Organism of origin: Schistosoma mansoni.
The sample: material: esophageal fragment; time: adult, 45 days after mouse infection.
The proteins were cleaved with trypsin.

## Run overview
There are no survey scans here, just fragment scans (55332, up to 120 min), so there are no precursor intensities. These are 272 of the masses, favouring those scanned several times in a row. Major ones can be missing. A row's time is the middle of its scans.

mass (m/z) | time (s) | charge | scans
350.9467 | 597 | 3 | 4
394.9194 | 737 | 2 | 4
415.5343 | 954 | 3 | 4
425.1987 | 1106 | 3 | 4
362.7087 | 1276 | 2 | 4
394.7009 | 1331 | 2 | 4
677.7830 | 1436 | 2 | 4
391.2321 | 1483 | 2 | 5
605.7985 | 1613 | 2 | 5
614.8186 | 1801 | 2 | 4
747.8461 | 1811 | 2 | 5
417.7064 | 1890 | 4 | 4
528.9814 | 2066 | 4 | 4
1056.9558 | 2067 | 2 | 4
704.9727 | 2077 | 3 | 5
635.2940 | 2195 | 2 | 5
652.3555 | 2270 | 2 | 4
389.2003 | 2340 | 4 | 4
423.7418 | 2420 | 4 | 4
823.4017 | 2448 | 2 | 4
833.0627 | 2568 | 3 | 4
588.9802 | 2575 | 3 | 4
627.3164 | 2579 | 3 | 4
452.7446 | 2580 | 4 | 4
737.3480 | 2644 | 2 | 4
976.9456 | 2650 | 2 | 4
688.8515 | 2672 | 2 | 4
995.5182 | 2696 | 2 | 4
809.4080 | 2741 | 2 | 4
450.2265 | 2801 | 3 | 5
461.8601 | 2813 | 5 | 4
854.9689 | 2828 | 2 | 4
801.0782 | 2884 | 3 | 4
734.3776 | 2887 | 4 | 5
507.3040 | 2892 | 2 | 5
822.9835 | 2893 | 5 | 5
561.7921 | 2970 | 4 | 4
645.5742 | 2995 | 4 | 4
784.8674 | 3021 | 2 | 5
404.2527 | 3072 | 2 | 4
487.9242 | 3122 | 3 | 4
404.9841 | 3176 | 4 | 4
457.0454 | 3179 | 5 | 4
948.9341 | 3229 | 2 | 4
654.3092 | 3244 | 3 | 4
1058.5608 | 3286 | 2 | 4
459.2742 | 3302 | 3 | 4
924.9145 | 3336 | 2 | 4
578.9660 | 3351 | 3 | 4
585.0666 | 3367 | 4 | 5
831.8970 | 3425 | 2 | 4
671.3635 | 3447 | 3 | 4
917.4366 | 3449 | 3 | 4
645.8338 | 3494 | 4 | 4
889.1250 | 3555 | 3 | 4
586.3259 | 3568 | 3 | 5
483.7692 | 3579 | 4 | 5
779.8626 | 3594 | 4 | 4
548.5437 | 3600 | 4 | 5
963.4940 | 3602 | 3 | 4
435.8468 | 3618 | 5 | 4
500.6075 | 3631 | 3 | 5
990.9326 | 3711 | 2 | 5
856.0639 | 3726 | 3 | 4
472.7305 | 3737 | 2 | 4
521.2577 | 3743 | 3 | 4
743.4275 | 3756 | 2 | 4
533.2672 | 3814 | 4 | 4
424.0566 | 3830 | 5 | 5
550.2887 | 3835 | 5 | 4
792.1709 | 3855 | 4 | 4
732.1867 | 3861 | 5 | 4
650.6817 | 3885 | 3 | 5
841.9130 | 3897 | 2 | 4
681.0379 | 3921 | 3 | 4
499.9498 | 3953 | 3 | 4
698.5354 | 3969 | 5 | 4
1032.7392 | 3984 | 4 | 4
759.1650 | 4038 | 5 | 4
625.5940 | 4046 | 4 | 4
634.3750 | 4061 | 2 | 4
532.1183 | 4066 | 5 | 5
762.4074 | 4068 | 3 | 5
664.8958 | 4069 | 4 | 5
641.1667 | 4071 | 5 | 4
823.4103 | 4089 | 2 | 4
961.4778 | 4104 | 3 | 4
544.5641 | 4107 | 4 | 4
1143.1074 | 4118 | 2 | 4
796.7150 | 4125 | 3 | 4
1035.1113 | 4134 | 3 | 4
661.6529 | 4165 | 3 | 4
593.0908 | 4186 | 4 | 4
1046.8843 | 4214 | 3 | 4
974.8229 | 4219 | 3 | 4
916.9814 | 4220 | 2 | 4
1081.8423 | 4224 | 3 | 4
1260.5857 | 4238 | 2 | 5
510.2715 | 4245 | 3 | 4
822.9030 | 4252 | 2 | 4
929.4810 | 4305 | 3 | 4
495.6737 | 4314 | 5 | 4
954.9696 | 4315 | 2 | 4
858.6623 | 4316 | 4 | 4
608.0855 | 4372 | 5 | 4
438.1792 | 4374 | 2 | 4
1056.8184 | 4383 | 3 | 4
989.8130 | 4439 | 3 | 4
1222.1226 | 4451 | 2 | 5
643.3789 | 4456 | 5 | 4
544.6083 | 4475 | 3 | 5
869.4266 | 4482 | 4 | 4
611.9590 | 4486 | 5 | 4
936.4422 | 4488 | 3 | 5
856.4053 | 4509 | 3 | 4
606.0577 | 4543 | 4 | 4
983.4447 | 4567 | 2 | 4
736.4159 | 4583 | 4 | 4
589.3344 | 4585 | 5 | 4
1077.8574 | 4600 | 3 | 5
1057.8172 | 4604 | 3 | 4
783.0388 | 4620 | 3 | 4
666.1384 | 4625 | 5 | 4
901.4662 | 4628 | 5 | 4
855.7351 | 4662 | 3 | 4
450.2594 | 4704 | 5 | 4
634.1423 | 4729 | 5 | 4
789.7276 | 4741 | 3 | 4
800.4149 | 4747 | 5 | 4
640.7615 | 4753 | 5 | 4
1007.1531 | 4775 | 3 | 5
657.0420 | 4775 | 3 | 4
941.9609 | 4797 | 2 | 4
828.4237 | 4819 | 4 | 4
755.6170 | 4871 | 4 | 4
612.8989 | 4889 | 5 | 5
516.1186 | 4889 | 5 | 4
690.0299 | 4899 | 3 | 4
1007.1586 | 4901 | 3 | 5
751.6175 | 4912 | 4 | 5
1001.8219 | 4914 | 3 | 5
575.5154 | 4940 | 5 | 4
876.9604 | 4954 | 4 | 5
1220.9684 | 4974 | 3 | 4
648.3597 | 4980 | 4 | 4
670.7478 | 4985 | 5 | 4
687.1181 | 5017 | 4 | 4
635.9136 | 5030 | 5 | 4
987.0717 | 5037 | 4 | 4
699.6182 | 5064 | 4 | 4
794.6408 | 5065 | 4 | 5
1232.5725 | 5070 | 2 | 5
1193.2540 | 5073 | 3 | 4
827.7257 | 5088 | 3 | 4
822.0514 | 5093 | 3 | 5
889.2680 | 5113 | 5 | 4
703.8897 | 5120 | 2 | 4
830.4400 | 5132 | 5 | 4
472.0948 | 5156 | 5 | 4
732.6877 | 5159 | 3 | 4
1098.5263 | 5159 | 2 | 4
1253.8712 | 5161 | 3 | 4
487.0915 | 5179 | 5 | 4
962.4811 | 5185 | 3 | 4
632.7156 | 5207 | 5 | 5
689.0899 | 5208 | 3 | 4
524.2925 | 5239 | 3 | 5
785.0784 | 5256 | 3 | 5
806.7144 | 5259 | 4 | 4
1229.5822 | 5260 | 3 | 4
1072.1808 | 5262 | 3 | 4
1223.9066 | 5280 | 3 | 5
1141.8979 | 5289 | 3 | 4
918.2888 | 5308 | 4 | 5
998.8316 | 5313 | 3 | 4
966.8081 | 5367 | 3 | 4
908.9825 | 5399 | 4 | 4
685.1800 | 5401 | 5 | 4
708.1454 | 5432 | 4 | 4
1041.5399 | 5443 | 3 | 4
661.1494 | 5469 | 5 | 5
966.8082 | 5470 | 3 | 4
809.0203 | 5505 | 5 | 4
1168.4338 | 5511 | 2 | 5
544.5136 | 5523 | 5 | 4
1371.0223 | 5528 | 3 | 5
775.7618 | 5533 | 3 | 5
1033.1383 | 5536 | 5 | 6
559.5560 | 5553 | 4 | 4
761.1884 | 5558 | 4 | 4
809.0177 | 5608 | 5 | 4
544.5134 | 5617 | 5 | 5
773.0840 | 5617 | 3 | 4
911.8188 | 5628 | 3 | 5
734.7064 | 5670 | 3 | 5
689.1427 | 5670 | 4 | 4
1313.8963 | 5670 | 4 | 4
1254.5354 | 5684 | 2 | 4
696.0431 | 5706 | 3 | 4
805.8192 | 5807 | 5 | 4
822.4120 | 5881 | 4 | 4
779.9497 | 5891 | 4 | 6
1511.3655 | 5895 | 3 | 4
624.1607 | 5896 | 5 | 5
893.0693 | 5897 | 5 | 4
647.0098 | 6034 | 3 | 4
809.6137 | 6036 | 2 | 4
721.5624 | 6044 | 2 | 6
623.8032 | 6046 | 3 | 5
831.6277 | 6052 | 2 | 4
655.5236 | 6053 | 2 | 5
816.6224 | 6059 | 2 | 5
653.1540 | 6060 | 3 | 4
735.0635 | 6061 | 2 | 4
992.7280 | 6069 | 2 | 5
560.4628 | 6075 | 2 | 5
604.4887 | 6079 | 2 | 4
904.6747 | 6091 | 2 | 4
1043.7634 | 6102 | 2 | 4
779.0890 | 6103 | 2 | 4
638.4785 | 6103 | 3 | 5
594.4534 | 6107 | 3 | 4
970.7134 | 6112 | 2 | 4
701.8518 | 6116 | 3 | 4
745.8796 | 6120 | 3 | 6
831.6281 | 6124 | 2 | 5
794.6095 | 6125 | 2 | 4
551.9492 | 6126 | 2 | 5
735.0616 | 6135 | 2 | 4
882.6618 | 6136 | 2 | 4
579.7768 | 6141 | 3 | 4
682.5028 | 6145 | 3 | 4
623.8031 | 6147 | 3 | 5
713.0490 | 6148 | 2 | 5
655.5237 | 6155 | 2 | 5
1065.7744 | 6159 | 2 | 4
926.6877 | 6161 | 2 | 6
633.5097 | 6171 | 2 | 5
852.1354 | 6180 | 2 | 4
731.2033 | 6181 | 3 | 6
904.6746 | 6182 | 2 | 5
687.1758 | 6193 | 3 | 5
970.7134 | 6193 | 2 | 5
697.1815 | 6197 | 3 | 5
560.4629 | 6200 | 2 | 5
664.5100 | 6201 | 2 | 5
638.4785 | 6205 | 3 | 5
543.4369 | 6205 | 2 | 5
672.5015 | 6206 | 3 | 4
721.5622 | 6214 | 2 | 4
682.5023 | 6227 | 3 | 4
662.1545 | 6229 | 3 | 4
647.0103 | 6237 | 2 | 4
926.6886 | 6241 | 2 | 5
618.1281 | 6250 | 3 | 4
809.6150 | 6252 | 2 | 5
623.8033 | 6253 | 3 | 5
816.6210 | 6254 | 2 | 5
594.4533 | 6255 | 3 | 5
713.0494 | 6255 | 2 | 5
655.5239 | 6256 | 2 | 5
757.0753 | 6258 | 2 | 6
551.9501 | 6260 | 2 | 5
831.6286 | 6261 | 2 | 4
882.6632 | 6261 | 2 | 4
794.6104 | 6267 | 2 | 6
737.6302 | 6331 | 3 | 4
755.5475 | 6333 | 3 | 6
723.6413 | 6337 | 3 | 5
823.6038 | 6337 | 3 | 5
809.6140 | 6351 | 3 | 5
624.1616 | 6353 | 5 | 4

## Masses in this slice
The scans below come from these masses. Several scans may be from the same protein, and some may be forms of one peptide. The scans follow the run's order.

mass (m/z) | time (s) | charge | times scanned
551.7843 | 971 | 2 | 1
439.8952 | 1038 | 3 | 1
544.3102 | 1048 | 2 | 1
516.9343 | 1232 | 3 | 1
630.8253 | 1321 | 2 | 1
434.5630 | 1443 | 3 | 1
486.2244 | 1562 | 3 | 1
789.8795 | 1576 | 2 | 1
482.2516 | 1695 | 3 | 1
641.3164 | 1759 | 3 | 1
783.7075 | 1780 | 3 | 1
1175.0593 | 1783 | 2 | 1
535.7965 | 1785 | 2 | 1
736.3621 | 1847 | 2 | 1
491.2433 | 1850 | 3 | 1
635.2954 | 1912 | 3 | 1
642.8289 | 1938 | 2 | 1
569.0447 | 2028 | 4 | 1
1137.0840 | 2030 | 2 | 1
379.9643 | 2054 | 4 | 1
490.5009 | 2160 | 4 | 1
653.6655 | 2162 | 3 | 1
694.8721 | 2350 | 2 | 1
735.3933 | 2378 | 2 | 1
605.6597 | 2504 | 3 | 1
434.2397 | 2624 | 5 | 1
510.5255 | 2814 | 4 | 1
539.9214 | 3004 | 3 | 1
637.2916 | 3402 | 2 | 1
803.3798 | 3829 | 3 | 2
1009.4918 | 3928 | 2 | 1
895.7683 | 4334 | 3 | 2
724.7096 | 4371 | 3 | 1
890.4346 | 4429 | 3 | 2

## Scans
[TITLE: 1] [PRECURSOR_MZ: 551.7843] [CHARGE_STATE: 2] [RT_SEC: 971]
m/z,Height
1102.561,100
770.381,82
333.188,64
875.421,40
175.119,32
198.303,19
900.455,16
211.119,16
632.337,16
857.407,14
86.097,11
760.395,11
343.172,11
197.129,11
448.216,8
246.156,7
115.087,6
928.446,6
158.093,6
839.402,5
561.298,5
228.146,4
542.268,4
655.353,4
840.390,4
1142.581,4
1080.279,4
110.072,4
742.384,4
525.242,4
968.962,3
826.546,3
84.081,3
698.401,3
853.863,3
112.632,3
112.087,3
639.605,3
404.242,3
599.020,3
Candidate: ARDQAIDSAR - 0.99
Interpreted peaks: 175.12 [y1], 246.16 [y2], 333.19 [y3], 448.22 [y4], 561.30 [y5], 632.34 [y6], 760.40 [y7], 875.42 [y8], 228.15 [b2], 343.17 [b3], 542.27 [b5], 655.35 [b6], 770.38 [b7], 857.41 [b8], 928.45 [b9], 158.09 [y1-NH3], 742.38 [y7-H2O], 211.12 [b2-NH3], 525.24 [b5-NH3], 839.40 [b8-H2O], 840.39 [b8-NH3], 900.46 [a9], 1102.56 [p], 86.10 [imm L/I], 112.09 [imm R-NH3]

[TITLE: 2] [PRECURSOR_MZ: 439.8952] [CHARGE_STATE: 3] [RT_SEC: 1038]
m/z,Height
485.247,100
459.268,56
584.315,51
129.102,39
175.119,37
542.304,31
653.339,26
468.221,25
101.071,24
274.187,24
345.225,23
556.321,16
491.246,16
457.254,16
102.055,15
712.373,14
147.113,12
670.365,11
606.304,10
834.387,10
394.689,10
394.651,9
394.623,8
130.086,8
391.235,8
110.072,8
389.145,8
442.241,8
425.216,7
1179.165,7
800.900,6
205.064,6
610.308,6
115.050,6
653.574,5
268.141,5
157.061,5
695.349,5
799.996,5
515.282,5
Candidate: QRAEVQM(ox)NAVR - 0.99
Interpreted peaks: 175.12 [y1], 274.19 [y2], 345.23 [y3], 459.27 [y4], 606.30 [y5], 485.25 [b4], 584.32 [b5], 712.37 [b6], 442.24 [y4-NH3], 542.30 [y5-CH4SO], 670.37 [y6-CH4SO], 268.14 [b2-NH3], 468.22 [b4-NH3], 695.35 [b6-NH3], 101.07 [a1], 457.25 [a4], 556.32 [a5], 102.06 [imm E]

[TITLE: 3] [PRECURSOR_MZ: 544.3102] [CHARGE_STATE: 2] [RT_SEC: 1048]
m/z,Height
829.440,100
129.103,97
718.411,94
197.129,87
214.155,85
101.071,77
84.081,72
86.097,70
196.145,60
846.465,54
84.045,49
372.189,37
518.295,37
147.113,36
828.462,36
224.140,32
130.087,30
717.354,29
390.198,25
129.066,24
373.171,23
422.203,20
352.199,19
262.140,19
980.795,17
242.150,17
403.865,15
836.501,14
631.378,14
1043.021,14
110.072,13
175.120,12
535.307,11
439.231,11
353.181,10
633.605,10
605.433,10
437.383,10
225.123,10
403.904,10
Candidate: QIQSLKQDK - 0.99
Interpreted peaks: 147.11 [y1], 262.14 [y2], 390.20 [y3], 518.30 [y4], 631.38 [y5], 718.41 [y6], 846.47 [y7], 242.15 [b2], 129.10 [y1-H2O], 130.09 [y1-NH3], 372.19 [y3-H2O], 373.17 [y3-NH3], 828.46 [y7-H2O], 829.44 [y7-NH3], 224.14 [b2-H2O], 225.12 [b2-NH3], 352.20 [b3-H2O], 353.18 [b3-NH3], 439.23 [b4-H2O], 101.07 [a1], 214.16 [a2], 535.31 [p-H2O 2+], 84.05 [imm Q-NH3], 84.08 [imm K-NH3], 86.10 [imm L/I]

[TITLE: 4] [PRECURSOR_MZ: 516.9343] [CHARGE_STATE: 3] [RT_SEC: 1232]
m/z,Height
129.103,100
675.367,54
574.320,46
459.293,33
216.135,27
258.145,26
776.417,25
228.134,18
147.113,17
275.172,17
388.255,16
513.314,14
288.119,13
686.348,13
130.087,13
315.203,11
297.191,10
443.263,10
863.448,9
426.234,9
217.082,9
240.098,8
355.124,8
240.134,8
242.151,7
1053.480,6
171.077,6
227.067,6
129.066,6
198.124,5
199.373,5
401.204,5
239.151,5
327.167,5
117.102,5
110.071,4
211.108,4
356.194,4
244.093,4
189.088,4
Candidate: SKVQQDSTTDALQK - 0.99
Interpreted peaks: 147.11 [y1], 275.17 [y2], 388.26 [y3], 459.29 [y4], 574.32 [y5], 675.37 [y6], 776.42 [y7], 863.45 [y8], 216.14 [b2], 315.20 [b3], 443.26 [b4], 686.35 [b6], 129.10 [y1-H2O], 130.09 [y1-NH3], 258.15 [y2-NH3], 198.12 [b2-H2O], 297.19 [b3-H2O], 426.23 [b4-NH3], 171.08 [int. ST-H2O], 189.09 [int. ST], 217.08 [int. TD], 228.13 [int. VQ], 242.15 [int. LQ], 244.09 [int. QD], 288.12 [int. TDA], 356.19 [int. VQQ], 401.20 [int. TDAL]

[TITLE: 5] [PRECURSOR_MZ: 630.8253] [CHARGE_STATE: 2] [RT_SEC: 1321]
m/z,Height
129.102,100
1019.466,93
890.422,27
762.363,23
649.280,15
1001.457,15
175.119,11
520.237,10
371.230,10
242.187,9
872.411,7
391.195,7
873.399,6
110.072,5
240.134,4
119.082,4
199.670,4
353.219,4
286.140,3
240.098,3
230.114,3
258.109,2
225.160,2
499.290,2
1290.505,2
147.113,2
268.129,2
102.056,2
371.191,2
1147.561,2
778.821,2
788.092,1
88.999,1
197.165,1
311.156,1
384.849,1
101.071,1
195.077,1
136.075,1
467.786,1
Candidate: LKEQLEESER - 0.99
Interpreted peaks: 175.12 [y1], 391.20 [y3], 520.24 [y4], 649.28 [y5], 762.36 [y6], 890.42 [y7], 1019.47 [y8], 1147.56 [y9], 242.19 [b2], 371.23 [b3], 499.29 [b4], 872.41 [y7-H2O], 873.40 [y7-NH3], 1001.46 [y8-H2O], 225.16 [b2-NH3], 353.22 [b3-H2O], 230.11 [int. EQ-CO], 240.10 [int. EQ-H2O], 258.11 [int. EQ], 371.19 [int. EQL], 101.07 [imm Q], 102.06 [imm E]

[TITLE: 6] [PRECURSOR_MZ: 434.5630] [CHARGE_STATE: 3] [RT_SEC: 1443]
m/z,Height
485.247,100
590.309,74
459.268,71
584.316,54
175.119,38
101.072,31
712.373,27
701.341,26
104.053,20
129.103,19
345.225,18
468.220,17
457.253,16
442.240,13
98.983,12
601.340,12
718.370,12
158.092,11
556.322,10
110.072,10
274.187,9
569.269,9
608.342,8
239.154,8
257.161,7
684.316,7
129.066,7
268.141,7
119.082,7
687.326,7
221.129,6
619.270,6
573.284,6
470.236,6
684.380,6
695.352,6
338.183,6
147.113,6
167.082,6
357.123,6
Relative to scan 2, the neutral mass is about 16.00 Da lighter. Recurring here: scan 2's b4, b5, b6, y1, y2, y3 and y4. Moved by the same mass: scan 2's y5 to 590.31.
Candidate: QRAEVQMNAVR - 0.99
Interpreted peaks: 175.12 [y1], 274.19 [y2], 345.23 [y3], 459.27 [y4], 590.31 [y5], 718.37 [y6], 485.25 [b4], 584.32 [b5], 712.37 [b6], 158.09 [y1-NH3], 257.16 [y2-NH3], 442.24 [y4-NH3], 573.28 [y5-NH3], 701.34 [y6-NH3], 268.14 [b2-NH3], 468.22 [b4-NH3], 695.35 [b6-NH3], 101.07 [a1], 457.25 [a4], 556.32 [a5], 684.38 [a6], 104.05 [imm M]

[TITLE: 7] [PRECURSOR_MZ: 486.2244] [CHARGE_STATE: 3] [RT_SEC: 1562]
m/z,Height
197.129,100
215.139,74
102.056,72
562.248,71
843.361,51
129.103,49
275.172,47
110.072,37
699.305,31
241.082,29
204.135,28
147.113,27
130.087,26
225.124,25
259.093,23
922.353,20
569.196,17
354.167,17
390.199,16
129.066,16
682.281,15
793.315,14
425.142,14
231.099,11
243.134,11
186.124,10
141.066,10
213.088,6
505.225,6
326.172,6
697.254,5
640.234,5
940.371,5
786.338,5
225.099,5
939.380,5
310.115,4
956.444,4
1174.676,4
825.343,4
Candidate: ELEELGSHGDDAGK - 0.99
Interpreted peaks: 147.11 [y1], 204.14 [y2], 275.17 [y3], 390.20 [y4], 505.23 [y5], 562.25 [y6], 699.31 [y7], 786.34 [y8], 843.36 [y9], 956.44 [y10], 243.13 [b2], 129.10 [y1-H2O], 130.09 [y1-NH3], 186.12 [y2-H2O], 682.28 [y7-NH3], 825.34 [y9-H2O], 225.12 [b2-H2O], 354.17 [b3-H2O], 102.06 [a1], 215.14 [a2], 129.07 [int. AG], 225.10 [int. SH], 231.10 [int. EE-CO], 241.08 [int. EE-H2O], 259.09 [int. EE], 310.12 [int. HGD], 425.14 [int. HGDD], 110.07 [imm H]

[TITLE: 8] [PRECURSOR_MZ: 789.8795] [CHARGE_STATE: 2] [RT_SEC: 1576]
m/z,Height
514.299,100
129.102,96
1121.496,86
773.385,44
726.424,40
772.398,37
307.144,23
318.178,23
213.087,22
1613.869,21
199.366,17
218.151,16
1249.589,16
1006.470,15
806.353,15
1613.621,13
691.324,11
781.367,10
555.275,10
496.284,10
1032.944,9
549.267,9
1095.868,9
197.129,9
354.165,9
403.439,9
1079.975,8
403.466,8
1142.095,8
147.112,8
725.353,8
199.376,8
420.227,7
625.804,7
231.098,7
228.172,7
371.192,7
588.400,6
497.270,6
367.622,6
Candidate: ETVKDSLDSEEQAK - 0.99
Interpreted peaks: 147.11 [y1], 218.15 [y2], 691.32 [y6], 806.35 [y7], 1006.47 [y9], 1121.50 [y10], 1249.59 [y11], 725.35 [y13 2+], 231.10 [b2], 129.10 [y1-H2O], 213.09 [b2-H2O], 555.28 [b5-H2O], 781.37 [p-NH3 2+]

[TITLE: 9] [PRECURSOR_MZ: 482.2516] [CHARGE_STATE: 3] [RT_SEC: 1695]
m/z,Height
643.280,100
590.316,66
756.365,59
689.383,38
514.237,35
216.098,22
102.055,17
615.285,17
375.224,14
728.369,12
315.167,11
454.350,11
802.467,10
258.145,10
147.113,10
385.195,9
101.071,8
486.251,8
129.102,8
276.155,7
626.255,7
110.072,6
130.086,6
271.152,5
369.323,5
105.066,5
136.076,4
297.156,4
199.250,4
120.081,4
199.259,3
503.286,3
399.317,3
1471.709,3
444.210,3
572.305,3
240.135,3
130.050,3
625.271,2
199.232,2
Candidate: NRNEELVSQVEK - 0.99
Interpreted peaks: 147.11 [y1], 276.16 [y2], 375.22 [y3], 503.29 [y4], 590.32 [y5], 689.38 [y6], 802.47 [y7], 271.15 [b2], 385.20 [b3], 514.24 [b4], 643.28 [b5], 756.37 [b6], 129.10 [y1-H2O], 130.09 [y1-NH3], 258.15 [y2-H2O], 572.31 [y5-H2O], 625.27 [b5-H2O], 626.26 [b5-NH3], 615.29 [a5], 728.37 [a6], 216.10 [int. SQ], 297.16 [int. VSQ-H2O], 315.17 [int. VSQ], 444.21 [int. SQVE], 101.07 [imm Q], 102.06 [imm E]

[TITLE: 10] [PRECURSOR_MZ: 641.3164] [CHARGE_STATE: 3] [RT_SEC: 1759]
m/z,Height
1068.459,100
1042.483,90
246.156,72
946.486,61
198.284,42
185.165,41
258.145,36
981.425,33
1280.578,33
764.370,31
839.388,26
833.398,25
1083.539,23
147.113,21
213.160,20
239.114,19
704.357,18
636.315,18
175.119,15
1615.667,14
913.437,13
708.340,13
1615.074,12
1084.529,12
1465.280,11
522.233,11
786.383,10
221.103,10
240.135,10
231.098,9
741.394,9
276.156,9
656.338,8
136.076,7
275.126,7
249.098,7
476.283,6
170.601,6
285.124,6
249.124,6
Candidate: KVEEDTHHLETLEDAR - 0.90
Interpreted peaks: 175.12 [y1], 246.16 [y2], 704.36 [y6], 833.40 [y7], 946.49 [y8], 1083.54 [y9], 839.39 [b7], 708.34 [b12-NH3 2+]

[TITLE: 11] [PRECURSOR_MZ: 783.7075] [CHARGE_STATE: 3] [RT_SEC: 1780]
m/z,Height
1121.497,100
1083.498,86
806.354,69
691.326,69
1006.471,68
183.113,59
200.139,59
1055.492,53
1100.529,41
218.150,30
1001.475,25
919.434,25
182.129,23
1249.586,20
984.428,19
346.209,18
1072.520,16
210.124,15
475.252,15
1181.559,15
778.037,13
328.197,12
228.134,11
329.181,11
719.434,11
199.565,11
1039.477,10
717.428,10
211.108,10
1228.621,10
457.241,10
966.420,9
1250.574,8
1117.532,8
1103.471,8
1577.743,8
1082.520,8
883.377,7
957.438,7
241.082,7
Against scan 8, this peptide measures about 770.36 Da heavier. Shared peaks include scan 8's y2, y6, y7, y9, y10 and y11.
Candidate: QVEEERETVKDSLDSEEQAK - 0.99
Interpreted peaks: 218.15 [y2], 346.21 [y3], 475.25 [y4], 691.33 [y6], 806.35 [y7], 919.43 [y8], 1006.47 [y9], 1121.50 [y10], 1249.59 [y11], 228.13 [b2], 1100.53 [b9], 1228.62 [b10], 328.20 [y3-H2O], 457.24 [y4-H2O], 210.12 [b2-H2O], 211.11 [b2-NH3], 883.38 [b7-NH3], 984.43 [b8-NH3], 1082.52 [b9-H2O], 1083.50 [b9-NH3], 200.14 [a2], 329.18 [a3], 778.04 [p-NH3 3+]

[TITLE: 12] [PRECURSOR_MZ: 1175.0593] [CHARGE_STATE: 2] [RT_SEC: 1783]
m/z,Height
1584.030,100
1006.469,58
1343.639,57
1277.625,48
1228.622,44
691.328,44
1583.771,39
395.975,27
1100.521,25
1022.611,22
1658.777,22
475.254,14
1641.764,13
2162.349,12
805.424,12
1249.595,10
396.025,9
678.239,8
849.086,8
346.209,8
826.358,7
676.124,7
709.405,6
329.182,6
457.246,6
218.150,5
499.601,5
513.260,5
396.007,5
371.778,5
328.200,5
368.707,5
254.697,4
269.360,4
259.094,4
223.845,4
Same neutral mass as scan 11, at another charge and at about the same time. Shared peaks include scan 11's b9, b10, y2, y3, y4, y6, y9 and y11.
Candidate: QVEEERETVKDSLDSEEQAK - 0.90
Interpreted peaks: 218.15 [y2], 346.21 [y3], 475.25 [y4], 691.33 [y6], 1006.47 [y9], 1249.60 [y11], 1100.52 [b9], 1228.62 [b10], 1343.64 [b11], 1658.78 [b14], 328.20 [y3-H2O], 457.25 [y4-H2O], 1641.76 [b14-NH3], 329.18 [a3], 259.09 [int. EE]

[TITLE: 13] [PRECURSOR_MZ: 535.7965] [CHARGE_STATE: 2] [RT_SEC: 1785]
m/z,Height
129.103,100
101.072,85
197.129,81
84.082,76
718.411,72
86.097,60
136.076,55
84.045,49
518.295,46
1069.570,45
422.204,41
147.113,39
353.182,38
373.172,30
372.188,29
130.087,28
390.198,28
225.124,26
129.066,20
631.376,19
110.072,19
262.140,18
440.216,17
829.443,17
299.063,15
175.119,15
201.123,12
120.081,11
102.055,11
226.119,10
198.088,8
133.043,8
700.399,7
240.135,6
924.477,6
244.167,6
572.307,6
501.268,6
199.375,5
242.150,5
Relative to scan 3, this peptide measures about 17.03 Da lighter. Shared peaks include that scan's y1, y2, y3, y4, y5 and y6. Moved by the same mass: that scan's b2 to 225.12.
Candidate: (pyro)-QIQSLKQDK - 0.99
Interpreted peaks: 147.11 [y1], 262.14 [y2], 390.20 [y3], 518.30 [y4], 631.38 [y5], 718.41 [y6], 225.12 [b2], 353.18 [b3], 440.22 [b4], 924.48 [b8], 129.10 [y1-H2O], 130.09 [y1-NH3], 372.19 [y3-H2O], 373.17 [y3-NH3], 501.27 [y4-NH3], 700.40 [y6-H2O], 829.44 [y7-NH3], 422.20 [b4-H2O], 84.05 [a1], 197.13 [a2], 201.12 [int. SL], 242.15 [int. IQ], 84.08 [imm K-NH3], 86.10 [imm L/I], 101.07 [imm Q]

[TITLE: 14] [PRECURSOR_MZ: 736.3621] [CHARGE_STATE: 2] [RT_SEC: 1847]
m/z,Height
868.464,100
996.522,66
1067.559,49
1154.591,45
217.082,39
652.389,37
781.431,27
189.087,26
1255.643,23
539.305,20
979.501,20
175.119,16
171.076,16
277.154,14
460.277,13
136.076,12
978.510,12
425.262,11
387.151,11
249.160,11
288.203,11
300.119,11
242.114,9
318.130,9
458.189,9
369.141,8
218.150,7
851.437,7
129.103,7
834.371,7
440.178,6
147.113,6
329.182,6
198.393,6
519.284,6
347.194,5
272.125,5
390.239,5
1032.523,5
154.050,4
Candidate: SETSAQSELNHLR - 0.99
Interpreted peaks: 175.12 [y1], 288.20 [y2], 425.26 [y3], 539.31 [y4], 652.39 [y5], 781.43 [y6], 868.46 [y7], 996.52 [y8], 1067.56 [y9], 1154.59 [y10], 1255.64 [y11], 217.08 [b2], 318.13 [b3], 851.44 [y7-NH3], 978.51 [y8-H2O], 979.50 [y8-NH3], 300.12 [b3-H2O], 387.15 [b4-H2O], 458.19 [b5-H2O], 189.09 [a2]

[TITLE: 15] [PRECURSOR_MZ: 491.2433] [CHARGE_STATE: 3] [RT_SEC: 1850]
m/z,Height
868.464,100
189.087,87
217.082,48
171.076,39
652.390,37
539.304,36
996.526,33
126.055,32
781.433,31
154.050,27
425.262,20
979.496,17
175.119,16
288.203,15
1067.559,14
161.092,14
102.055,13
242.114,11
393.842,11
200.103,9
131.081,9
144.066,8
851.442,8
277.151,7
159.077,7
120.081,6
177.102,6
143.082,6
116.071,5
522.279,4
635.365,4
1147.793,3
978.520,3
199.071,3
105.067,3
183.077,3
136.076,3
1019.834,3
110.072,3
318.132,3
The same neutral mass as scan 14, in a different charge state and at about the same time. Recurring here: that scan's y2, y3, y4, y5, y6, y7, y8 and y9.
Candidate: SETSAQSELNHLR - 0.99
Interpreted peaks: 175.12 [y1], 288.20 [y2], 425.26 [y3], 539.30 [y4], 652.39 [y5], 781.43 [y6], 868.46 [y7], 996.53 [y8], 1067.56 [y9], 217.08 [b2], 318.13 [b3], 522.28 [y4-NH3], 635.37 [y5-NH3], 851.44 [y7-NH3], 978.52 [y8-H2O], 979.50 [y8-NH3], 199.07 [b2-H2O], 189.09 [a2], 131.08 [int. SA-CO], 159.08 [int. SA], 200.10 [int. AQ], 102.06 [imm E], 110.07 [imm H]

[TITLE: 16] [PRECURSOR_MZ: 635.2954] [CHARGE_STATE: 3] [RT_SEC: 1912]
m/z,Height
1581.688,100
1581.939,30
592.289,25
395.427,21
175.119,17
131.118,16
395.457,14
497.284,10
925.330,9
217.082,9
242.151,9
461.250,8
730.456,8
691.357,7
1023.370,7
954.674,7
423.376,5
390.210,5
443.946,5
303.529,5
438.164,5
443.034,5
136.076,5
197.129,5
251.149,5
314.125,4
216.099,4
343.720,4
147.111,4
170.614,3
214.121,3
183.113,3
Candidate: LQSELEDM(ox)NHVMASQR - 0.90
Interpreted peaks: 175.12 [y1], 390.21 [y3], 461.25 [y4], 592.29 [y5], 691.36 [y6], 242.15 [b2]

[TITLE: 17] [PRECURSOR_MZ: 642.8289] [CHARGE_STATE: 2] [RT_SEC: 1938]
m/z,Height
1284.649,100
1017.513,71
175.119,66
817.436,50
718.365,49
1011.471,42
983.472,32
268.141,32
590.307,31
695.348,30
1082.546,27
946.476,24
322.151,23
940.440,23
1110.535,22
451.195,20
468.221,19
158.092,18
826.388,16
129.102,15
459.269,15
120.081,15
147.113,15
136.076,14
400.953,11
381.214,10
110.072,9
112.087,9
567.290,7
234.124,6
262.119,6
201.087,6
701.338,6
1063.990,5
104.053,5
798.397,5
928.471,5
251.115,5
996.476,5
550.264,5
Relative to scan 6, this peptide measures about 17.02 Da lighter. Recurring here: scan 6's y1, y4, y5 and y6. Moved by the same mass: scan 6's b4 to 468.22, b5 to 567.29, b6 to 695.35.
Candidate: (pyro)-QRAEVQMNAVR - 0.99
Interpreted peaks: 175.12 [y1], 459.27 [y4], 590.31 [y5], 718.37 [y6], 817.44 [y7], 946.48 [y8], 1017.51 [y9], 268.14 [b2], 468.22 [b4], 567.29 [b5], 695.35 [b6], 826.39 [b7], 940.44 [b8], 1011.47 [b9], 1110.54 [b10], 158.09 [y1-NH3], 701.34 [y6-NH3], 928.47 [y8-H2O], 251.12 [b2-NH3], 322.15 [b3-NH3], 451.20 [b4-NH3], 550.26 [b5-NH3], 798.40 [a7], 983.47 [a9], 1082.55 [a10], 1284.65 [p], 201.09 [int. AE], 104.05 [imm M], 112.09 [imm R-NH3]

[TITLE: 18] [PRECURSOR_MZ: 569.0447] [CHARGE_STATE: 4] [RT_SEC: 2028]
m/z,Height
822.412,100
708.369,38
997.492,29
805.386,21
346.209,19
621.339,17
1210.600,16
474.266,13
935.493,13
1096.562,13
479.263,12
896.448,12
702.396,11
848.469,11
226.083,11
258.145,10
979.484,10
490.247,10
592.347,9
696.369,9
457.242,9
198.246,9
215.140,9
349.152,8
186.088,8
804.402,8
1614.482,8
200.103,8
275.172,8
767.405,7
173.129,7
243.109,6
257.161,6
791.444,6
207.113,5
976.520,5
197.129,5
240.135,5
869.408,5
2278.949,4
Candidate: KLESTHAETVNQLNSFQAQK - 0.99
Interpreted peaks: 275.17 [y2], 346.21 [y3], 474.27 [y4], 621.34 [y5], 708.37 [y6], 822.41 [y7], 935.49 [y8], 696.37 [b6], 767.41 [b7], 896.45 [b8], 997.49 [b9], 1096.56 [b10], 1210.60 [b11], 257.16 [y2-H2O], 258.15 [y2-NH3], 457.24 [y4-NH3], 804.40 [y7-H2O], 805.39 [y7-NH3], 979.48 [b9-H2O], 490.25 [b9-H2O 2+], 200.10 [int. QA], 243.11 [int. NQ], 349.15 [int. NSF]

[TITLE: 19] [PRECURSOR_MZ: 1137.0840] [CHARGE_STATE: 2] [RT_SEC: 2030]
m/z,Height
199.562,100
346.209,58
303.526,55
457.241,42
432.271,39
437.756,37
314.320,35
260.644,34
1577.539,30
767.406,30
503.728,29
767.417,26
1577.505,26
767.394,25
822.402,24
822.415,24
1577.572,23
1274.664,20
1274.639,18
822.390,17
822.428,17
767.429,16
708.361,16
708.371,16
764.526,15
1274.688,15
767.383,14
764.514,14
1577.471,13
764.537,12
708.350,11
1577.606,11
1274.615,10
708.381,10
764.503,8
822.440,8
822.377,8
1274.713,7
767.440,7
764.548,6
Same neutral mass as scan 18, in a different charge state and at about the same time. Shared peaks include that scan's b7, y3, y6 and y7.
Candidate: KLESTHAETVNQLNSFQAQK - 0.60
Interpreted peaks: 346.21 [y3], 708.37 [y6], 822.42 [y7], 767.41 [b7], 457.24 [y4-NH3]

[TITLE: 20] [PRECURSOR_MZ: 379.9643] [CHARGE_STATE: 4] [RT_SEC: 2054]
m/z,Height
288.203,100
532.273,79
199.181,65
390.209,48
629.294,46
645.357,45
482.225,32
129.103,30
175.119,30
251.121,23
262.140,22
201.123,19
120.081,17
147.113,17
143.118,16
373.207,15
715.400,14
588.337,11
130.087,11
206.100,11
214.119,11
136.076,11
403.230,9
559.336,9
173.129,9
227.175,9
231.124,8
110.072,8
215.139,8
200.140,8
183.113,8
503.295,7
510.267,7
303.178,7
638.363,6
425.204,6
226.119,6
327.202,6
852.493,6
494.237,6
Candidate: KKLETDLADISQR - 0.99
Interpreted peaks: 175.12 [y1], 303.18 [y2], 390.21 [y3], 503.30 [y4], 129.10 [b2 2+], 715.40 [b6]
Likely co-fragmented peptide: VNLLEPTIKHPEK, charge 4, m/z 380.22; its peaks: 147.11 [y1], 214.12 [b2], 327.20 [b3], 373.21 [y3], 510.27 [y4], 638.36 [y5], 852.49 [y7]

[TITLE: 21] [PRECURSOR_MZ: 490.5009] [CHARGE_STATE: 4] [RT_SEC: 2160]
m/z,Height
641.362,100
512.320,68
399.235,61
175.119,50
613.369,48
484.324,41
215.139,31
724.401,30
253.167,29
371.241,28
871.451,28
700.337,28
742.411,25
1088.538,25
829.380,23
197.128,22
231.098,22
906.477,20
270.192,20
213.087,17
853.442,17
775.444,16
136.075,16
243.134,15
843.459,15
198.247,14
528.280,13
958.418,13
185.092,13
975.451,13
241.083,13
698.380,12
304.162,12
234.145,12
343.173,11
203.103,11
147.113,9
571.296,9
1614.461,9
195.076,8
Candidate: IRELETELEEEQRER - 0.99
Interpreted peaks: 175.12 [y1], 304.16 [y2], 975.45 [y7], 1088.54 [y8], 270.19 [b2], 399.24 [b3], 512.32 [b4], 641.36 [b5], 742.41 [b6], 871.45 [b7], 571.30 [y4-NH3], 700.34 [y5-NH3], 829.38 [y6-NH3], 958.42 [y7-NH3], 253.17 [b2-NH3], 724.40 [b6-H2O], 853.44 [b7-H2O], 371.24 [a3], 484.32 [a4], 613.37 [a5], 843.46 [a7], 203.10 [int. ET-CO], 213.09 [int. ET-H2O], 215.14 [int. EL-CO], 231.10 [int. ET], 243.13 [int. EL], 528.28 [int. RELE]

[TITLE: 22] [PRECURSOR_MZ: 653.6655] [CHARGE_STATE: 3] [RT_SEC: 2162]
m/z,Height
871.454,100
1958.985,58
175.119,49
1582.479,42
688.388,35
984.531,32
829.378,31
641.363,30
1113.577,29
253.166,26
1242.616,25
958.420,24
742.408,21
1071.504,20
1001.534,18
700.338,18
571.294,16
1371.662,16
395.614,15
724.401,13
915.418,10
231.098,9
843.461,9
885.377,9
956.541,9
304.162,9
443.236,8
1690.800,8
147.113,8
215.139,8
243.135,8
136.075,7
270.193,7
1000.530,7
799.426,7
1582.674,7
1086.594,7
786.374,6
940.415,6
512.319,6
The same neutral mass as scan 21, at another charge and at about the same time. The peaks in common include scan 21's b2, b4, b5, b6, b7, y1 and y2.
Candidate: IRELETELEEEQRER - 0.99
Interpreted peaks: 175.12 [y1], 304.16 [y2], 270.19 [b2], 512.32 [b4], 641.36 [b5], 742.41 [b6], 871.45 [b7], 984.53 [b8], 1113.58 [b9], 1242.62 [b10], 1371.66 [b11], 443.24 [y3-NH3], 571.29 [y4-NH3], 700.34 [y5-NH3], 829.38 [y6-NH3], 958.42 [y7-NH3], 1071.50 [y8-NH3], 253.17 [b2-NH3], 724.40 [b6-H2O], 843.46 [a7], 956.54 [a8], 1958.99 [p], 215.14 [int. EL-CO], 231.10 [int. ET], 243.14 [int. EL]

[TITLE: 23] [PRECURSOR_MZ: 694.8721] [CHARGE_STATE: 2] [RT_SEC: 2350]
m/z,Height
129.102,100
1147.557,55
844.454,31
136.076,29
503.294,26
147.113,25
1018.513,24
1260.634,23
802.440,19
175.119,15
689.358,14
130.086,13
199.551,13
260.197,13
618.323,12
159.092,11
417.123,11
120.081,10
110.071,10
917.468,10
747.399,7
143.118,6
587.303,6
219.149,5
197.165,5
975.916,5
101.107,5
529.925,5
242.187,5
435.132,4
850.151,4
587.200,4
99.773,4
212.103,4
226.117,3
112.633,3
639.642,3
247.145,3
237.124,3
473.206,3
Compared with scan 20, this peptide measures about 128.10 Da lighter. Shared peaks include scan 20's y1 and y4. Shifted by that mass: scan 20's b6 to 587.30 (b5 here).
Candidate: KLETDLADISQR - 0.99
Interpreted peaks: 175.12 [y1], 503.29 [y4], 618.32 [y5], 689.36 [y6], 802.44 [y7], 917.47 [y8], 1018.51 [y9], 1147.56 [y10], 1260.63 [y11], 242.19 [b2], 587.30 [b5], 101.11 [a1]

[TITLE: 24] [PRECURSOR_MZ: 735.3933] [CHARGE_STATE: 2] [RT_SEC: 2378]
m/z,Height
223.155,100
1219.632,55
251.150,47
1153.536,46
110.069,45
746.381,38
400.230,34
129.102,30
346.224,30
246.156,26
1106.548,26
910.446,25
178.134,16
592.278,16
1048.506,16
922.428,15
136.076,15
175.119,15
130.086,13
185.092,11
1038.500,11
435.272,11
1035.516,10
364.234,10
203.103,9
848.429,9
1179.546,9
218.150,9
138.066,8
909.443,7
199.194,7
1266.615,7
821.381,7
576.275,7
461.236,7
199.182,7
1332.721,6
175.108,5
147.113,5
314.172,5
Candidate: HIIALTTQMQDAK - 0.99
Interpreted peaks: 147.11 [y1], 218.15 [y2], 461.24 [y4], 592.28 [y5], 821.38 [y7], 922.43 [y8], 1035.52 [y9], 1106.55 [y10], 1219.63 [y11], 1332.72 [y12], 251.15 [b2], 364.23 [b3], 435.27 [b4], 129.10 [y1-H2O], 130.09 [y1-NH3], 346.22 [b3-H2O], 223.16 [a2], 175.11 [int. TT-CO], 185.09 [int. TT-H2O], 203.10 [int. TT]

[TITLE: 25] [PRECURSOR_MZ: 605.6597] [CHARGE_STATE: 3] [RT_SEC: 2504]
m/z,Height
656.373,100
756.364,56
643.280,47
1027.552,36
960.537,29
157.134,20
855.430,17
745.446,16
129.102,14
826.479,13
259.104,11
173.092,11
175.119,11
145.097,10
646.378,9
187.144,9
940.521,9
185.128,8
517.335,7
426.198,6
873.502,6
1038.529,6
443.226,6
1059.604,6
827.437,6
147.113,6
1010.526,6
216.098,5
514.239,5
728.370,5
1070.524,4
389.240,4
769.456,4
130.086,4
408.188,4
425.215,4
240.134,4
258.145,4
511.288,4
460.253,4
Relative to scan 9, this peptide measures about 370.22 Da heavier. Recurring here: that scan's b4, b5, b6 and y1. Moved by the same mass: scan 9's y2 to 646.38 (y5 here), y3 to 745.45 (y6 here), y4 to 873.50 (y7 here), y5 to 960.54 (y8 here), y6 to 1059.60 (y9 here).
Candidate: NRNEELVSQVEKLEK - 0.99
Interpreted peaks: 147.11 [y1], 389.24 [y3], 517.34 [y4], 646.38 [y5], 745.45 [y6], 873.50 [y7], 960.54 [y8], 1059.60 [y9], 514.24 [b4], 643.28 [b5], 756.36 [b6], 855.43 [b7], 1070.52 [b9], 129.10 [y1-H2O], 130.09 [y1-NH3], 258.15 [y2-H2O], 728.37 [a6], 827.44 [a7], 216.10 [int. SQ]

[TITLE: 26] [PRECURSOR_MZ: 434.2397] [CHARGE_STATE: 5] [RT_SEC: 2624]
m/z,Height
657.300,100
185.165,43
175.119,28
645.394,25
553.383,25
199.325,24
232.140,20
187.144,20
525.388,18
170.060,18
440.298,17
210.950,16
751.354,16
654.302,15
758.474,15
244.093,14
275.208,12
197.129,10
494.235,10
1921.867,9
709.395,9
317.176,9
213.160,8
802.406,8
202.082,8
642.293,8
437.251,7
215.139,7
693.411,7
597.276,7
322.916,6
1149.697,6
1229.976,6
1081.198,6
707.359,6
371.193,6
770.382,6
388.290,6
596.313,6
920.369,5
Candidate: KSHAATLETLNDQIEQLKK - 0.90
Interpreted peaks: 275.21 [y2], 388.29 [y3], 645.39 [y5], 758.47 [y6], 596.31 [b6], 709.40 [b7]

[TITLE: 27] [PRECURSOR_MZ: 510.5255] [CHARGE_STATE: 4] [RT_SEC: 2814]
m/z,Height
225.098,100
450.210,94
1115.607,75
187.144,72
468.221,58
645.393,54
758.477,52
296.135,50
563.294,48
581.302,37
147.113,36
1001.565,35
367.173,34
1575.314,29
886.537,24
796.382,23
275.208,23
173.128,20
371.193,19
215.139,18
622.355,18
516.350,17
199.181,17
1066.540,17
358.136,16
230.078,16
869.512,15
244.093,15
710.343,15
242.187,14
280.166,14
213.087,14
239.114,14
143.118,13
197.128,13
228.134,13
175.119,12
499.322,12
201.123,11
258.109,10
Against scan 26, the neutral mass is about 128.09 Da lighter. Shared peaks include scan 26's y2, y5 and y6. Moved by the same mass: that scan's b6 to 468.22 (b5 here), b7 to 581.30 (b6 here).
Candidate: SHAATLETLNDQIEQLKK - 0.99
Interpreted peaks: 147.11 [y1], 275.21 [y2], 516.35 [y4], 645.39 [y5], 758.48 [y6], 886.54 [y7], 1001.57 [y8], 1115.61 [y9], 225.10 [b2], 296.14 [b3], 367.17 [b4], 468.22 [b5], 581.30 [b6], 710.34 [b7], 499.32 [y4-NH3], 869.51 [y7-NH3], 450.21 [b5-H2O], 563.29 [b6-H2O], 187.14 [int. TL-CO], 197.13 [int. TL-H2O], 215.14 [int. TL], 228.13 [int. LN], 230.08 [int. ND], 242.19 [int. LK], 244.09 [int. DQ], 258.11 [int. EQ], 358.14 [int. NDQ], 371.19 [int. QIE]

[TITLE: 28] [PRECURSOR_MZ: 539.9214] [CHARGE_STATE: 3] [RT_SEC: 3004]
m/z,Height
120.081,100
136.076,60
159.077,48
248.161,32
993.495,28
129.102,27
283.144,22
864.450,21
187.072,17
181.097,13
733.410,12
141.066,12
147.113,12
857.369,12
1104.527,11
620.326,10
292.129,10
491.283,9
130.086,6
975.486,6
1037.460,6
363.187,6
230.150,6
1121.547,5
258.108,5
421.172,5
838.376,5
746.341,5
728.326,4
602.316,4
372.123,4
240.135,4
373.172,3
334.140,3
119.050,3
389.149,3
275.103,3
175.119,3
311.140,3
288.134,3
Candidate: DAFYQEMLEKDTK - 0.99
Interpreted peaks: 147.11 [y1], 248.16 [y2], 363.19 [y3], 491.28 [y4], 620.33 [y5], 733.41 [y6], 864.45 [y7], 993.50 [y8], 1121.55 [y9], 187.07 [b2], 334.14 [b3], 129.10 [y1-H2O], 130.09 [y1-NH3], 230.15 [y2-H2O], 602.32 [y5-H2O], 975.49 [y8-H2O], 1104.53 [y9-NH3], 159.08 [a2], 258.11 [int. QE], 283.14 [int. FY-CO], 292.13 [int. YQ], 311.14 [int. FY], 373.17 [int. EKD], 389.15 [int. QEM], 421.17 [int. YQE], 120.08 [imm F], 136.08 [imm Y]

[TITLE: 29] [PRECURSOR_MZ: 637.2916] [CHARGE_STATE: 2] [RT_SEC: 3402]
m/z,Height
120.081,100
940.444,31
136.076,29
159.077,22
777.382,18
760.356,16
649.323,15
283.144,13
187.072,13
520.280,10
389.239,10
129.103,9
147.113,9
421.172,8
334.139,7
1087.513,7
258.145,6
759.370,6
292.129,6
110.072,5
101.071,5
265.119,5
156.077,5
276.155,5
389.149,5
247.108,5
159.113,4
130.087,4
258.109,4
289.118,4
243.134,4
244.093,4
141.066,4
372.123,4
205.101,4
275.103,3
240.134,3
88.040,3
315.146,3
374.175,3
Relative to scan 28, this peptide measures about 344.17 Da lighter. The peaks in common include that scan's b2, b3 and y1. Shifted by that mass: scan 28's y5 to 276.16 (y2 here), y6 to 389.24 (y3 here), y7 to 520.28 (y4 here), y8 to 649.32 (y5 here), y9 to 777.38 (y6 here).
Candidate: DAFYQEMLEK - 0.99
Interpreted peaks: 147.11 [y1], 276.16 [y2], 389.24 [y3], 520.28 [y4], 649.32 [y5], 777.38 [y6], 940.44 [y7], 1087.51 [y8], 187.07 [b2], 334.14 [b3], 129.10 [y1-H2O], 130.09 [y1-NH3], 258.15 [y2-H2O], 759.37 [y6-H2O], 760.36 [y6-NH3], 88.04 [a1], 159.08 [a2], 243.13 [int. LE], 258.11 [int. QE], 292.13 [int. YQ], 374.18 [int. EML], 389.15 [int. QEM], 421.17 [int. YQE], 101.07 [imm Q], 120.08 [imm F], 136.08 [imm Y]

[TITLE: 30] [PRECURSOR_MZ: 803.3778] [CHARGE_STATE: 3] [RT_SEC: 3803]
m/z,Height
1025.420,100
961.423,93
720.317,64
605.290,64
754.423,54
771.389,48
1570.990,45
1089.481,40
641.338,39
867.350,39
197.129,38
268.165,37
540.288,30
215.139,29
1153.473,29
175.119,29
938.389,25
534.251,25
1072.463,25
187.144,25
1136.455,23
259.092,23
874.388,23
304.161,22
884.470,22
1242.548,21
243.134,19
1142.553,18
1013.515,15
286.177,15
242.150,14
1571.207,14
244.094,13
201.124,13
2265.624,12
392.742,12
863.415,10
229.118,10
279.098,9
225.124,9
Candidate: ITALEDQLEEIQSAM(ox)DATEER - 0.99
Interpreted peaks: 175.12 [y1], 304.16 [y2], 534.25 [y4], 605.29 [y5], 720.32 [y6], 867.35 [y7], 938.39 [y8], 1025.42 [y9], 1153.47 [y10], 215.14 [b2], 286.18 [b3], 771.39 [b7], 884.47 [b8], 1013.52 [b9], 1142.55 [b10], 961.42 [y9-CH4SO], 1089.48 [y10-CH4SO], 1136.46 [y10-NH3], 874.39 [y15-H2O 2+], 197.13 [b2-H2O], 268.17 [b3-H2O], 187.14 [a2], 225.12 [int. LE-H2O], 242.15 [int. QL], 243.13 [int. LE], 244.09 [int. DQ], 259.09 [int. EE]

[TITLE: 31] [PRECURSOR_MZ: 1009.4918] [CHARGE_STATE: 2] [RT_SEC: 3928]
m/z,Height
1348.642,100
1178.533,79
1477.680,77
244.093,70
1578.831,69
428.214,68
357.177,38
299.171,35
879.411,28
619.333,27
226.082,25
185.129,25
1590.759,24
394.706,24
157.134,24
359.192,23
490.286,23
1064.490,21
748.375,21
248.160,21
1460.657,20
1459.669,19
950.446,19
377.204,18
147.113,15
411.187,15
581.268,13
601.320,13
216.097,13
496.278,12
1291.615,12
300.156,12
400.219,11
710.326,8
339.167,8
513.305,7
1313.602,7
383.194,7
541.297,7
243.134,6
Candidate: ALNEIEGLNNAMEEIETK - 0.99
Interpreted peaks: 147.11 [y1], 248.16 [y2], 377.20 [y3], 490.29 [y4], 619.33 [y5], 748.38 [y6], 879.41 [y7], 950.45 [y8], 1064.49 [y9], 1178.53 [y10], 1291.62 [y11], 1348.64 [y12], 1477.68 [y13], 1590.76 [y14], 185.13 [b2], 299.17 [b3], 428.21 [b4], 541.30 [b5], 359.19 [y3-H2O], 601.32 [y5-H2O], 1459.67 [y13-H2O], 1460.66 [y13-NH3], 411.19 [b4-NH3], 157.13 [a2], 400.22 [a4], 513.31 [a5], 216.10 [int. NE-CO], 226.08 [int. NE-H2O], 243.13 [int. EI], 244.09 [int. NE], 300.16 [int. IEG], 339.17 [int. LNE-H2O], 357.18 [int. LNE]

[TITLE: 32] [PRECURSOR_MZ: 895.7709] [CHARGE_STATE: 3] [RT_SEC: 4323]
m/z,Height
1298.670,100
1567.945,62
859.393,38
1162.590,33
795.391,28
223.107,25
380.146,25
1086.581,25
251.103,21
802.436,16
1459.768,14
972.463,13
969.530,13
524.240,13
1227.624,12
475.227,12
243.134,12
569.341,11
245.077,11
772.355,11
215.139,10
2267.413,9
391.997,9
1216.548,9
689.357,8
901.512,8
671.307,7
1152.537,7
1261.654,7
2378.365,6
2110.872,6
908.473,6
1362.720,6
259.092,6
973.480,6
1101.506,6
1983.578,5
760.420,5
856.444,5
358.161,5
Candidate: LKETQQQIEELEDEISTFTM(ox)EK - 0.90
Interpreted peaks: 524.24 [y4], 671.31 [y5], 772.36 [y6], 859.39 [y7], 972.46 [y8], 1101.51 [y9], 1216.55 [y10], 856.44 [b7], 969.53 [b8], 1227.62 [b10], 795.39 [y7-CH4SO], 908.47 [y8-CH4SO], 1152.54 [y10-CH4SO]

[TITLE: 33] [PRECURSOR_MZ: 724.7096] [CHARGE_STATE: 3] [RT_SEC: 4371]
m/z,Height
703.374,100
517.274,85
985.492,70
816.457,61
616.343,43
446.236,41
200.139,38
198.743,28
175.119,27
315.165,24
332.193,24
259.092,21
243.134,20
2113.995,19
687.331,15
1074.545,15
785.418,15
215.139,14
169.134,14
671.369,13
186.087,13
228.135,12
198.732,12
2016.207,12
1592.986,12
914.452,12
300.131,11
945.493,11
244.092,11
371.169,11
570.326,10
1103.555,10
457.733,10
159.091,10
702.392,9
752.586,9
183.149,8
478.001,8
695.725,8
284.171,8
Candidate: NLKSDLNEALEELSVANNAK - 0.99
Interpreted peaks: 332.19 [y3], 446.24 [y4], 517.27 [y5], 616.34 [y6], 703.37 [y7], 816.46 [y8], 945.49 [y9], 1074.55 [y10], 228.14 [b2], 671.37 [b6], 785.42 [b7], 914.45 [b8], 457.73 [b8 2+], 985.49 [b9], 315.17 [y3-NH3], 200.14 [a2], 186.09 [int. AN], 215.14 [int. LE-CO], 243.13 [int. LE], 244.09 [int. NE], 259.09 [int. EE], 300.13 [int. ANN], 371.17 [int. ANNA]

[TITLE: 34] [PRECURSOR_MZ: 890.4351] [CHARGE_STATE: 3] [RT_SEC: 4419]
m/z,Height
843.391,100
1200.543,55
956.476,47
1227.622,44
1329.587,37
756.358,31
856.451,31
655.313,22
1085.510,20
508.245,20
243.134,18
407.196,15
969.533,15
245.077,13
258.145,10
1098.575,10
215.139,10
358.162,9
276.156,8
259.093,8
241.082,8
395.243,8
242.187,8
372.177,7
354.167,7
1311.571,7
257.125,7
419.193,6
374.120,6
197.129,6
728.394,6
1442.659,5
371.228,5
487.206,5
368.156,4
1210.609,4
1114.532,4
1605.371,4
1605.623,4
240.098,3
Against scan 32, the neutral mass is about 16.01 Da lighter. The peaks in common include scan 32's b7, b8 and b10. Moved by the same mass: scan 32's y4 to 508.25, y5 to 655.31, y6 to 756.36, y7 to 843.39, y8 to 956.48.
Candidate: LKETQQQIEELEDEISTFTMEK - 0.99
Interpreted peaks: 276.16 [y2], 407.20 [y3], 508.25 [y4], 655.31 [y5], 756.36 [y6], 843.39 [y7], 956.48 [y8], 1085.51 [y9], 1200.54 [y10], 1329.59 [y11], 1442.66 [y12], 242.19 [b2], 371.23 [b3], 728.39 [b6], 856.45 [b7], 969.53 [b8], 1098.58 [b9], 1227.62 [b10], 258.15 [y2-H2O], 1311.57 [y11-H2O], 215.14 [int. IE-CO], 241.08 [int. EE-H2O], 243.13 [int. IE], 245.08 [int. ED], 257.13 [int. QQ], 259.09 [int. EE], 354.17 [int. IEE-H2O], 358.16 [int. LED], 372.18 [int. IEE], 374.12 [int. EDE], 487.21 [int. ELED]

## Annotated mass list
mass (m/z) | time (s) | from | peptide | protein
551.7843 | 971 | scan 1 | ARDQAIDSAR | Paramyosin (A0A3Q0KFC9)
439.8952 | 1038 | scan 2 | QRAEVQM(ox)NAVR | Paramyosin (A0A3Q0KFC9)
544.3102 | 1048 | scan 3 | QIQSLKQDK | Paramyosin (A0A3Q0KFC9)
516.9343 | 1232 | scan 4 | SKVQQDSTTDALQK | Paramyosin (A0A3Q0KFC9)
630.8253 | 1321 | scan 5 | LKEQLEESER | Paramyosin (A0A3Q0KFC9)
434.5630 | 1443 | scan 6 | QRAEVQMNAVR | Paramyosin (A0A3Q0KFC9)
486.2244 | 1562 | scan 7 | ELEELGSHGDDAGK | Paramyosin (A0A3Q0KFC9)
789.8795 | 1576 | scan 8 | ETVKDSLDSEEQAK | Paramyosin (A0A3Q0KFC9)
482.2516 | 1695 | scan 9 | NRNEELVSQVEK | Paramyosin (A0A3Q0KFC9)
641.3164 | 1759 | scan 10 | KVEEDTHHLETLEDAR | Paramyosin (A0A3Q0KFC9)
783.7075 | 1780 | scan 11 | QVEEERETVKDSLDSEEQAK | Paramyosin (A0A3Q0KFC9)
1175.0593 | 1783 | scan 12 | QVEEERETVKDSLDSEEQAK | Paramyosin (A0A3Q0KFC9)
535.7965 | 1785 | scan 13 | (pyro)-QIQSLKQDK | Paramyosin (A0A3Q0KFC9)
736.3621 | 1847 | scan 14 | SETSAQSELNHLR | Paramyosin (A0A3Q0KFC9)
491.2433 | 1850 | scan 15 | SETSAQSELNHLR | Paramyosin (A0A3Q0KFC9)
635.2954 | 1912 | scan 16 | LQSELEDM(ox)NHVMASQR | Paramyosin (A0A3Q0KFC9)
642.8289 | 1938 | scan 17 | (pyro)-QRAEVQMNAVR | Paramyosin (A0A3Q0KFC9)
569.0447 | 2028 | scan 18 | KLESTHAETVNQLNSFQAQK | Paramyosin (A0A3Q0KFC9)
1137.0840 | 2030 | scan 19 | KLESTHAETVNQLNSFQAQK (uncertain) | Paramyosin (A0A3Q0KFC9), if the peptide is right
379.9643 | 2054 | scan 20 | KKLETDLADISQR | Paramyosin (A0A3Q0KFC9)
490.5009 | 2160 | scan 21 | IRELETELEEEQRER | Paramyosin (A0A3Q0KFC9)
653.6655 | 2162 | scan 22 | IRELETELEEEQRER | Paramyosin (A0A3Q0KFC9)
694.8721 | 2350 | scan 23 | KLETDLADISQR | Paramyosin (A0A3Q0KFC9)
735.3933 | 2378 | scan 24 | HIIALTTQMQDAK | Paramyosin (A0A3Q0KFC9)
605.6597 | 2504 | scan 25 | NRNEELVSQVEKLEK | Paramyosin (A0A3Q0KFC9)
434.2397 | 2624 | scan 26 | KSHAATLETLNDQIEQLKK | Paramyosin (A0A3Q0KFC9)
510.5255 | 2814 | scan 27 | SHAATLETLNDQIEQLKK | Paramyosin (A0A3Q0KFC9)
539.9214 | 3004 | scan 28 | DAFYQEMLEKDTK | Paramyosin (A0A3Q0KFC9)
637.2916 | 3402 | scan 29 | DAFYQEMLEK | Paramyosin (A0A3Q0KFC9)
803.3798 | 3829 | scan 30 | ITALEDQLEEIQSAM(ox)DATEER | Paramyosin (A0A3Q0KFC9)
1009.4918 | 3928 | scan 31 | ALNEIEGLNNAMEEIETK | Paramyosin (A0A3Q0KFC9)
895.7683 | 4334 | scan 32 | LKETQQQIEELEDEISTFTM(ox)EK | Paramyosin (A0A3Q0KFC9)
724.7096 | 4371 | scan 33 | NLKSDLNEALEELSVANNAK | Paramyosin (A0A3Q0KFC9)
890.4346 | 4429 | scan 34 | LKETQQQIEELEDEISTFTMEK | Paramyosin (A0A3Q0KFC9)

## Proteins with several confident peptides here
- Scans 1, 2, 3, 4, 5, 6, 7, 8, 9, 10, 11, 12, 13, 14, 15, 16, 17, 18, 20, 21, 22, 23, 24, 25, 26, 27, 28, 29, 30, 31, 32, 33 and 34: 26 peptides of Paramyosin (A0A3Q0KFC9). These scans cover residues 1204-1222, 1230-1252, 1290-1307, 1314-1326, 1345-1364, 1370-1382, 1384-1399, 1411-1425, 1430-1445, 1457-1489, 1500-1509, 1517-1530, 1546-1578, 1603-1617, 1625-1637, 1672-1681, 1710-1729 and 1743-1763 of its 1994 residues. Scan 19 may belong here too.